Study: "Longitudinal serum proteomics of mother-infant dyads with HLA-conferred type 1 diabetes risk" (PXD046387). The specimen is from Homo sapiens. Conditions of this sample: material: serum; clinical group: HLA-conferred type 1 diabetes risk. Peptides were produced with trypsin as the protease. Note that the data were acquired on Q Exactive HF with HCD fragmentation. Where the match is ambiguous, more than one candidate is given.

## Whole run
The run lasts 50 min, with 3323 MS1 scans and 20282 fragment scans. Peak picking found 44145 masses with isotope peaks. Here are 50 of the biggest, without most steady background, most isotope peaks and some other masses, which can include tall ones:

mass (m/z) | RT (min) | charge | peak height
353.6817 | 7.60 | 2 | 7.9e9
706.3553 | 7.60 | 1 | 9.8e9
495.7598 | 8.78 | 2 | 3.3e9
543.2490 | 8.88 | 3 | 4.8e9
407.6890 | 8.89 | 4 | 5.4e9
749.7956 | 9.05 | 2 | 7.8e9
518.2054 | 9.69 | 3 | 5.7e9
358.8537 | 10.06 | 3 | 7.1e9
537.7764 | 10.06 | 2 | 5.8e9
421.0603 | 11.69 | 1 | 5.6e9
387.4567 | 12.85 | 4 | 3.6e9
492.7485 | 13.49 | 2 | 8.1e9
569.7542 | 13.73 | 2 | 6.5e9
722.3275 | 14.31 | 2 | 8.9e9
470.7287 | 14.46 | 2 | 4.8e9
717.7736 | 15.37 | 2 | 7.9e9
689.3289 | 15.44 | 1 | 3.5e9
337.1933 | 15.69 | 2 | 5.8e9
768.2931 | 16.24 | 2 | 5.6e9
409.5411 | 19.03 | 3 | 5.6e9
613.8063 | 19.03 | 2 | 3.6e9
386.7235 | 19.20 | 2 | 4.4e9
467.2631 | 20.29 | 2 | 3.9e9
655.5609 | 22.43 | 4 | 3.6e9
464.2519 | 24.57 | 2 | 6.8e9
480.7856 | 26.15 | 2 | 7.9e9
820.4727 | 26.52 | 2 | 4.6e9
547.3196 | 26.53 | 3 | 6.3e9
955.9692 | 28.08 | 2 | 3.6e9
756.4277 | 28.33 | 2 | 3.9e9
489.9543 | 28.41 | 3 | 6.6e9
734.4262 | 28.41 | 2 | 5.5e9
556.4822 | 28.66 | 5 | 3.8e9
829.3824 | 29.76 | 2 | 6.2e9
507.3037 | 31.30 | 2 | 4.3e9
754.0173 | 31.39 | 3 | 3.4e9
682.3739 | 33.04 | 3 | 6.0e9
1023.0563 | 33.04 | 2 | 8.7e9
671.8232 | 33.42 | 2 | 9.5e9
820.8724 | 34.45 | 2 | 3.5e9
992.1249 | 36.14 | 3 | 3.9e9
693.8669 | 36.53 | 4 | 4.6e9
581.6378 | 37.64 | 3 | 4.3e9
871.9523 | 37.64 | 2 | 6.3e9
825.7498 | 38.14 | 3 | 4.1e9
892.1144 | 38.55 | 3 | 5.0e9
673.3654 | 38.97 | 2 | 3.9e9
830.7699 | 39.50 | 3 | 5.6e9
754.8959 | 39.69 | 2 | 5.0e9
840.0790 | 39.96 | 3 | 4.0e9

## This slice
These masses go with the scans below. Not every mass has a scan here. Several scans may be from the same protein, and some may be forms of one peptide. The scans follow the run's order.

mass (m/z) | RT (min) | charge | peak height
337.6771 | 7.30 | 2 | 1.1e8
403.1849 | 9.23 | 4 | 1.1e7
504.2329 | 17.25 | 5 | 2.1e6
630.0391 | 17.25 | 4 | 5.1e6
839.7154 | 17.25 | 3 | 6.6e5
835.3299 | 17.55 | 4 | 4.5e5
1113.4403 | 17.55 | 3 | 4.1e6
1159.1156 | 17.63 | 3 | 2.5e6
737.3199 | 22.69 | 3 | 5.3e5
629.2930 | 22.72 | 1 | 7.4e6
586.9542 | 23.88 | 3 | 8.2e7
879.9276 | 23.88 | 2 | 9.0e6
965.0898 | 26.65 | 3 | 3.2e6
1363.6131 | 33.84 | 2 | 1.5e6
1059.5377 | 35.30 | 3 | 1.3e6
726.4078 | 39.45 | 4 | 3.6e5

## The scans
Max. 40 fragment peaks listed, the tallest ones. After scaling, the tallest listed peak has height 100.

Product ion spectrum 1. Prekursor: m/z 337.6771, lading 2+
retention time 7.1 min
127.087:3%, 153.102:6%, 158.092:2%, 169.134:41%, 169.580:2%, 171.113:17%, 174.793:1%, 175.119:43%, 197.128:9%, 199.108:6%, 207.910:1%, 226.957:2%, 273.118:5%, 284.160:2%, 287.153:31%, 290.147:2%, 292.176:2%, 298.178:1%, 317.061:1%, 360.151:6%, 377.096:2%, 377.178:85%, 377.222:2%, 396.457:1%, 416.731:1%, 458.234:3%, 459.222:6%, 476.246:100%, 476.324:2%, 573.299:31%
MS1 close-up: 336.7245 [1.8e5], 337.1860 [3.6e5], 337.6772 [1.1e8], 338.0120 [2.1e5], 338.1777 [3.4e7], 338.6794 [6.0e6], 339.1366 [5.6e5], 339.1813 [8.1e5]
Fragment ions: y5 at 476.246; y6 +P at 573.299; y6++ at 287.153; b2 +TP at 199.108; y5-H2O at 458.234; y5-NH3 at 459.222; a2 at 171.113; internal GSQ at 273.118
Peptide: TPGGSQK, moderate
From: U2 snRNP-associated SURP motif-containing protein (U2SURP, O15042), if the peptide is right

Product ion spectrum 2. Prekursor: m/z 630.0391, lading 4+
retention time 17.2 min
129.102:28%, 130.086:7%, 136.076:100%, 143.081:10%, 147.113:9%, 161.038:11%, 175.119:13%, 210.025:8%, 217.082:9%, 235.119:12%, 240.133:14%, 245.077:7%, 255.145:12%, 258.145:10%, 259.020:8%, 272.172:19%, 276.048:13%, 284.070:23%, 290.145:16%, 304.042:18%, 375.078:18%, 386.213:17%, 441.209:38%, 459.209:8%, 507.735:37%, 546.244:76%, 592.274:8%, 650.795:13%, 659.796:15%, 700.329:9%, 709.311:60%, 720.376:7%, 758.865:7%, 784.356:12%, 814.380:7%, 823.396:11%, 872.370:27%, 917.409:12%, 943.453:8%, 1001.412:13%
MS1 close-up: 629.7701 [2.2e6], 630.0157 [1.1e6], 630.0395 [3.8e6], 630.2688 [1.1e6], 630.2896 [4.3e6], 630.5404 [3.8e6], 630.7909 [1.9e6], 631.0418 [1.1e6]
Fragment ions: y1 +R at 175.119; y2 +P at 272.172; y3 +N at 386.213; y4 +C[Carbamidomethyl] at 546.244; y5 +Y at 709.311; y6 +Y at 872.370; y7 +E at 1001.412; b2 +EK at 258.145; b11++ at 659.796; b13++ +VV at 758.865; b14++ +E at 823.396; y2-NH3 at 255.145; b2-H2O at 240.133; b11-H2O++ at 650.795; b12-H2O++ at 700.329; b14-H2O++ at 814.380; internal SE at 217.082; imm. Y at 136.076
Peptide: EKTKEEYGHSEVVEYYC[Carbamidomethyl]NPR, strong
From: Complement factor H (CFH, P08603)

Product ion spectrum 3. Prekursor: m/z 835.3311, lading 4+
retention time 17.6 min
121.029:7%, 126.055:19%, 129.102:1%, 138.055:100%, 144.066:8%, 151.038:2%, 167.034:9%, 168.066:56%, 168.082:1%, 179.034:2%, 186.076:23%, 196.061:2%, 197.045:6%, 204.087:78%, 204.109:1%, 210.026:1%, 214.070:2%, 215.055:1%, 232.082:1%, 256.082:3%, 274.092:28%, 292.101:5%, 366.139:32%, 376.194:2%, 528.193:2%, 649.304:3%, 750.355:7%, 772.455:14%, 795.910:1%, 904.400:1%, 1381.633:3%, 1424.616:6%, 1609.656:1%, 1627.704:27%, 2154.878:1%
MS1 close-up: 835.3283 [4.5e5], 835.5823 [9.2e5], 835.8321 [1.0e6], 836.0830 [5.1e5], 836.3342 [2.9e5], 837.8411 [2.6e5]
Fragment ions: y3 +NSR at 376.194; y5 +C[Carbamidomethyl]I at 649.304; y6 +T at 750.355; ox HexNAc fragment at 138.055; ox HexNAc fragment at 144.066; ox HexNAc-2H2O at 168.066; ox HexNAc-H2O at 186.076; ox HexNAc at 204.087; ox NeuAc-H2O at 274.092; ox NeuAc at 292.101; ox HexHexNAc at 366.139; ox Hex2HexNAc at 528.193; Y0 at 1424.616; Y1 at 1627.704; Y4 at 2154.878
Peptide: MDGASN[Glycan:HexNAc4Hex5NeuAc1]VTC[Carbamidomethyl]INSR, strong
From: Complement factor H (CFH, P08603)

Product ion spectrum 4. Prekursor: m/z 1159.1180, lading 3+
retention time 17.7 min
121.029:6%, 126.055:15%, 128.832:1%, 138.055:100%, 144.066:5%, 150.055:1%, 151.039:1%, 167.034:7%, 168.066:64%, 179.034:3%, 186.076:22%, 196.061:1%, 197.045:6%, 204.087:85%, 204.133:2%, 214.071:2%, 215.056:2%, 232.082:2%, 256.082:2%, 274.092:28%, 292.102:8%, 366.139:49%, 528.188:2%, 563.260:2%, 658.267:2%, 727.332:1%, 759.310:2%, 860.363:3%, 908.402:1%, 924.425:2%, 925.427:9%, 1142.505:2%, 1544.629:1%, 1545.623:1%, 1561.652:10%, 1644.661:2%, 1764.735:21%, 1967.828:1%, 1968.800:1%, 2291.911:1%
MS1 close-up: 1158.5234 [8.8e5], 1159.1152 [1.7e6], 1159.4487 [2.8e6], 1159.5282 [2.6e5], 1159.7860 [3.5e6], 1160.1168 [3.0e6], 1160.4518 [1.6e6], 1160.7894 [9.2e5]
Fragment ions: y2 +GK at 204.133; y5 +C[Carbamidomethyl]YM at 658.267; y6 +T at 759.310; y7 +T at 860.363; ox HexNAc fragment at 138.055; ox HexNAc fragment at 144.066; ox HexNAc-2H2O at 168.066; ox HexNAc-H2O at 186.076; ox HexNAc at 204.087; ox NeuAc-H2O at 274.092; ox NeuAc at 292.102; ox HexHexNAc at 366.139; ox Hex2HexNAc at 528.188; Y0 at 1561.652; Y1 at 1764.735; Y2 at 1967.828; Y4 at 2291.911
Peptide: ISEEN[Glycan:HexNAc4Hex5NeuAc1]ETTC[Carbamidomethyl]YMGK, strong
From: Complement factor H (CFH, P08603)

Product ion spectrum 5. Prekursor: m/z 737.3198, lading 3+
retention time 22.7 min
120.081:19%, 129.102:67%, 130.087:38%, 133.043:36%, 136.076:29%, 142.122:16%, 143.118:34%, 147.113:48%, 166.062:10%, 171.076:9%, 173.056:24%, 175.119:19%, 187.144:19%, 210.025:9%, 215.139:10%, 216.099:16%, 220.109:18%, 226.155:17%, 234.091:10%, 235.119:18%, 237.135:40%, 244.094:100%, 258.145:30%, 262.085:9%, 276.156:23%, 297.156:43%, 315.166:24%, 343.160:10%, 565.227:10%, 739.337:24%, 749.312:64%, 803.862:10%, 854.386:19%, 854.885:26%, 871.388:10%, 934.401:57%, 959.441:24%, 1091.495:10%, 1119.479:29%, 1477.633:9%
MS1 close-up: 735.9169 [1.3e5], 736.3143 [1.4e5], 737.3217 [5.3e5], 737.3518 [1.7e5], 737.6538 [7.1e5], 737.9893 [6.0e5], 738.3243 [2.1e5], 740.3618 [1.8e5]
Fragment ions: y1 +K at 147.113; y2 +E at 276.156; y4 +C[Carbamidomethyl]E at 565.227; y6 +PS at 749.312; y8 +PL at 959.441; y12++ at 739.337; y13++ +E at 803.862; y14++ +T at 854.386; y15++ +C[Carbamidomethyl] at 934.401; b2 +GD at 173.056; b3 +A at 244.094; b4 +V at 343.160; y1-H2O at 129.102; y1-NH3 at 130.087; y2-H2O at 258.145; a3 at 216.099; a4 at 315.166; internal C[Carbamidomethyl]T-CO at 234.091; internal C[Carbamidomethyl]T at 262.085; imm. C(cam) at 133.043; y14++ isotope at 854.885
Peptide: GDAVC[Carbamidomethyl]TESGW[Dioxidation]RPLPSC[Carbamidomethyl]EEK, strong
From: Complement factor H (CFH, P08603)

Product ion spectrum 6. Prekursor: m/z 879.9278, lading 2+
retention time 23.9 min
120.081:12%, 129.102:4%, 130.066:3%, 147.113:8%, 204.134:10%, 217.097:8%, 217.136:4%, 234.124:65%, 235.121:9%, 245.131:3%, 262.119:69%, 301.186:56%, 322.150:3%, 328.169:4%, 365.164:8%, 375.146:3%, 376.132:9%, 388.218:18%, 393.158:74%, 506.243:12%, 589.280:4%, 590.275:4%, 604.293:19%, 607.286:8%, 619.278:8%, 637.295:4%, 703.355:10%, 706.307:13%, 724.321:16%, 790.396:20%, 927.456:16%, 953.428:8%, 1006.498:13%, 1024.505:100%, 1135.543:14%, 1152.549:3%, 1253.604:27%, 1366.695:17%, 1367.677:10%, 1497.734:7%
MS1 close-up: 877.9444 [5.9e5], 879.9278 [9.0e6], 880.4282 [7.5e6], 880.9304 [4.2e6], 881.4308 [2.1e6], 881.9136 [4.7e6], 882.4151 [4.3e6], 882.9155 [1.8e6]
Fragment ions: y1 +K at 147.113; y2 +G at 204.134; y3 +P at 301.186; y4 +S at 388.218; y6 +SE at 604.293; y7 +V at 703.355; y8 +S at 790.396; y9 +H at 927.456; y10 +P at 1024.505; y12 +TQ at 1253.604; y13 +L at 1366.695; y14 +M at 1497.734; b2 +NF at 262.119; b3 +M at 393.158; b4 +L at 506.243; b5 +T at 607.286; y1-H2O at 129.102; y10-H2O at 1006.498; y11-NH3 at 1135.543; b3-H2O at 375.146; b3-NH3 at 376.132; b5-H2O at 589.280; a2 at 234.124; a3 at 365.164; internal ML-CO at 217.136; internal PH at 235.121; internal ML at 245.131; internal PHS at 322.150; internal PHSVSE at 637.295; imm. F at 120.081
Peptide: NFMLTQPHSVSESPGK, very strong
From: Immunoglobulin lambda variable 6-57 (IGLV6-57, P01721)

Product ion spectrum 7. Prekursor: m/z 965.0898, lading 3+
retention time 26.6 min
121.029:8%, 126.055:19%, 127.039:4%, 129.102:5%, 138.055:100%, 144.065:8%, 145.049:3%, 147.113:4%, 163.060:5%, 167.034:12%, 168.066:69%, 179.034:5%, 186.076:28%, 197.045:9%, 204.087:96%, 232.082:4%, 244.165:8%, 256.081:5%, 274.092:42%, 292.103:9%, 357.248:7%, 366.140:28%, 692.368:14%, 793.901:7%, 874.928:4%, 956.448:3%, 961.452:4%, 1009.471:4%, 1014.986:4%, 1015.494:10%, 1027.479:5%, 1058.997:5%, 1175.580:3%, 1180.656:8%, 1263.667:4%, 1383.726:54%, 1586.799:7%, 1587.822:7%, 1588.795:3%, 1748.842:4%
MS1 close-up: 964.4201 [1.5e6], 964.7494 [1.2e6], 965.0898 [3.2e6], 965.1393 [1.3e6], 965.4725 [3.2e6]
Fragment ions: y1 +K at 147.113; y3 +PL at 357.248; y1-H2O at 129.102; ox HexNAc fragment at 138.055; ox HexNAc fragment at 144.065; ox HexNAc-2H2O at 168.066; ox HexNAc-H2O at 186.076; ox HexNAc at 204.087; ox NeuAc-H2O at 274.092; ox NeuAc at 292.103; ox HexHexNAc at 366.140; Y1++ at 692.368; Y2++ at 793.901; Y3++ at 874.928; Y0 at 1180.656; Y1 at 1383.726; Y2 at 1586.799; Y3 at 1748.842
Peptide: HAN[Glycan:HexNAc3Hex5NeuAc1]WTLTPLK via the M+2 peak, strong
From: Serum paraoxonase/arylesterase 1 (PON1, P27169)

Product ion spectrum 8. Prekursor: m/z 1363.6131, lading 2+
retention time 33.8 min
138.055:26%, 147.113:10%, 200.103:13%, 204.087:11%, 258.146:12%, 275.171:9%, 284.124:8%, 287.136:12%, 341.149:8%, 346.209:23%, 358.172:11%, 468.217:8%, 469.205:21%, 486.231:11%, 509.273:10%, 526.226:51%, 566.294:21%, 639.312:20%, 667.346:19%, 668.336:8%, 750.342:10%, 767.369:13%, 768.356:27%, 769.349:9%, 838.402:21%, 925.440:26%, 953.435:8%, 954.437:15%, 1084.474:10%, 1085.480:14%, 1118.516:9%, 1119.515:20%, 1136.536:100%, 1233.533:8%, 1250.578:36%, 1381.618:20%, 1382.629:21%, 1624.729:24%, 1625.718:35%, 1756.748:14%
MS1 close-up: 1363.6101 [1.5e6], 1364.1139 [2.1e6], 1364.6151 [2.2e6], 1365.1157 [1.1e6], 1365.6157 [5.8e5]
Fragment ions: y1 +K at 147.113; y2 +Q at 275.171; y3 +A at 346.209; y4 +Y at 509.273; y5 +G at 566.294; y6 +T at 667.346; y8 +GN at 838.402; y9 +S at 925.440; y11 +PN at 1136.536; y12 +N at 1250.578; y13 +M at 1381.618; y15 +GW at 1624.729; b2 +QA at 200.103; b4 +TG at 358.172; b5 +Q at 486.231; y2-NH3 at 258.146; y11-H2O at 1118.516; y11-NH3 at 1119.515; b3-NH3 at 284.124; b4-NH3 at 341.149; b5-H2O at 468.217; b5-NH3 at 469.205; b6-NH3 at 526.226; b7-NH3 at 639.312; b8-H2O at 767.369; b8-NH3 at 768.356; b9-NH3 at 954.437; b10-NH3 at 1085.480; internal TGQ at 287.136; y13 isotope at 1382.629; y15 isotope at 1625.718
Peptide: QATGQGLEWMGWMNPNSGNTGYAQK, very strong
From: Immunoglobulin heavy variable 1-8 (IGHV1-8, P0DP01)

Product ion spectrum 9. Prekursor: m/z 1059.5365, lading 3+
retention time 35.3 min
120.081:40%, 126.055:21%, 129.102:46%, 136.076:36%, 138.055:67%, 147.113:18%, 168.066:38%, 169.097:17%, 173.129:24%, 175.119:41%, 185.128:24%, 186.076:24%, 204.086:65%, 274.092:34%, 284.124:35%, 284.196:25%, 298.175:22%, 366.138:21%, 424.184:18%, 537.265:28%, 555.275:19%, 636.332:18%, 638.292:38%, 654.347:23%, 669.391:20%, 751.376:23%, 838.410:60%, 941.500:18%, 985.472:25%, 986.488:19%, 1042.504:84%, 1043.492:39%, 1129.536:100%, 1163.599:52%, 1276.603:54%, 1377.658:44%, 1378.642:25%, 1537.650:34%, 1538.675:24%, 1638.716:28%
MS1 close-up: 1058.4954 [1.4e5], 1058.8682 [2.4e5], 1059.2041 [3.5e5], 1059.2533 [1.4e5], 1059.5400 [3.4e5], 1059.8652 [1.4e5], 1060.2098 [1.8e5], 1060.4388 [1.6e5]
Fragment ions: y1 +R at 175.119; y6 at 638.292; y7 +L at 751.376; y8 +S at 838.410; y9 +F at 985.472; y10 +G at 1042.504; y11 +S at 1129.536; y12 +F at 1276.603; y13 +T at 1377.658; y14 +C[Carbamidomethyl] at 1537.650; y15 +T at 1638.716; b6 at 555.275; b7 +V at 654.347; b5-H2O at 424.184; b6-H2O at 537.265; b7-H2O at 636.332; b18-NH3++ at 941.500; internal PA at 169.097; internal AL at 185.128; internal ALV at 284.196; imm. F at 120.081
Peptide: ESGPALVKPTQTLTLTC[Carbamidomethyl]TFSGFSLSTSGMR via the M+2 peak, strong
From: Immunoglobulin heavy variable 2-70D (IGHV2-70D, A0A0C4DH43)

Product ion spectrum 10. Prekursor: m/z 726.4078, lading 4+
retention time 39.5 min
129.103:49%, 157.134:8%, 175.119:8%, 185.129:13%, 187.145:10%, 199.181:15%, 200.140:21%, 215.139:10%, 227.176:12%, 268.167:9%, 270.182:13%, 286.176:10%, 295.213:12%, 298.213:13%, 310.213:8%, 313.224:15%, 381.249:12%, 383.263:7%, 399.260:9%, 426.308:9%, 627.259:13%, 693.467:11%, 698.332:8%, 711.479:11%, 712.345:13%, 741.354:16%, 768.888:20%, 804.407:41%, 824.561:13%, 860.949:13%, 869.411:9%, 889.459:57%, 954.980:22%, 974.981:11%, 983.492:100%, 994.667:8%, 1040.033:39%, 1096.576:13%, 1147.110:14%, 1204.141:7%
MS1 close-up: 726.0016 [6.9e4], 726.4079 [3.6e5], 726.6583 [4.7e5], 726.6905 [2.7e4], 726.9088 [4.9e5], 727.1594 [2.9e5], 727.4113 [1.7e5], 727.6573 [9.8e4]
Fragment ions: y1 +R at 175.119; y6 at 741.354; y7 +Q at 869.411; y11++ at 712.345; y12++ +L at 768.888; y13++ +A at 804.407; y14++ +L at 860.949; y15++ +G at 889.459; y16++ +M at 954.980; y17++ +G at 983.492; y18++ +L at 1040.033; y19++ +L at 1096.576; b2 +AK at 200.140; b3 +L at 313.224; b4 +I at 426.308; b7 +ALT at 711.479; b8 +L at 824.561; b10 +LG at 994.667; y17-NH3++ at 974.981; b3-H2O at 295.213; b7-H2O at 693.467; internal IA-CO at 157.134; internal IA at 185.129; internal LT-CO at 187.145; internal LI-CO at 199.181; internal LT at 215.139; internal LI at 227.176; internal ALT-H2O at 268.167; internal ALT at 286.176; internal LIA at 298.213; internal IALT at 399.260
Peptide: AKLIALTLLGMGLALFRNHQSSYQTR, very strong
From: Serum paraoxonase/arylesterase 1 (PON1, P27169)

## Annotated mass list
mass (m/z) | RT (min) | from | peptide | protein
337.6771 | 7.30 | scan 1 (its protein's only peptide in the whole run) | TPGGSQK (uncertain) | U2SURP, if the peptide is right (rests on one peptide)
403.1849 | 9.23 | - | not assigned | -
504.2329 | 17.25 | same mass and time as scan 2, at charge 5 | EKTKEEYGHSEVVEYYC[Carbamidomethyl]NPR | CFH
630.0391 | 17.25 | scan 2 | EKTKEEYGHSEVVEYYC[Carbamidomethyl]NPR | CFH
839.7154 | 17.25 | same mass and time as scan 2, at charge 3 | EKTKEEYGHSEVVEYYC[Carbamidomethyl]NPR | CFH
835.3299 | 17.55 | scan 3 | MDGASN[Glycan:HexNAc4Hex5NeuAc1]VTC[Carbamidomethyl]INSR | CFH
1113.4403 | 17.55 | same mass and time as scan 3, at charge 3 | MDGASN[Glycan:HexNAc4Hex5NeuAc1]VTC[Carbamidomethyl]INSR | CFH
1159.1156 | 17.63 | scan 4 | ISEEN[Glycan:HexNAc4Hex5NeuAc1]ETTC[Carbamidomethyl]YMGK | CFH
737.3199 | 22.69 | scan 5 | GDAVC[Carbamidomethyl]TESGW[Dioxidation]RPLPSC[Carbamidomethyl]EEK | CFH
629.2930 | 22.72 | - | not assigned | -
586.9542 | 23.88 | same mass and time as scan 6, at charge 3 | NFMLTQPHSVSESPGK | IGLV6-57
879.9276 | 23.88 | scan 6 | NFMLTQPHSVSESPGK | IGLV6-57
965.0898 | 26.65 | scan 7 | HAN[Glycan:HexNAc3Hex5NeuAc1]WTLTPLK via the M+2 peak | PON1
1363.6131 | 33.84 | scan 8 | QATGQGLEWMGWMNPNSGNTGYAQK | IGHV1-8
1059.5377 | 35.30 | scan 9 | ESGPALVKPTQTLTLTC[Carbamidomethyl]TFSGFSLSTSGMR via the M+2 peak | IGHV2-70D
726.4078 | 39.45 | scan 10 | AKLIALTLLGMGLALFRNHQSSYQTR | PON1

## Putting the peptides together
- Scans 2, 3, 4 and 5: 4 peptides of Complement factor H (CFH, P08603). These scans cover residues 247-265, 643-662, 907-919 and 1024-1036 of its 1231 residues.
- Scans 7 and 10: 2 peptides of Serum paraoxonase/arylesterase 1 (PON1, P27169). These scans cover residues 2-27 and 251-260 of its 355 residues.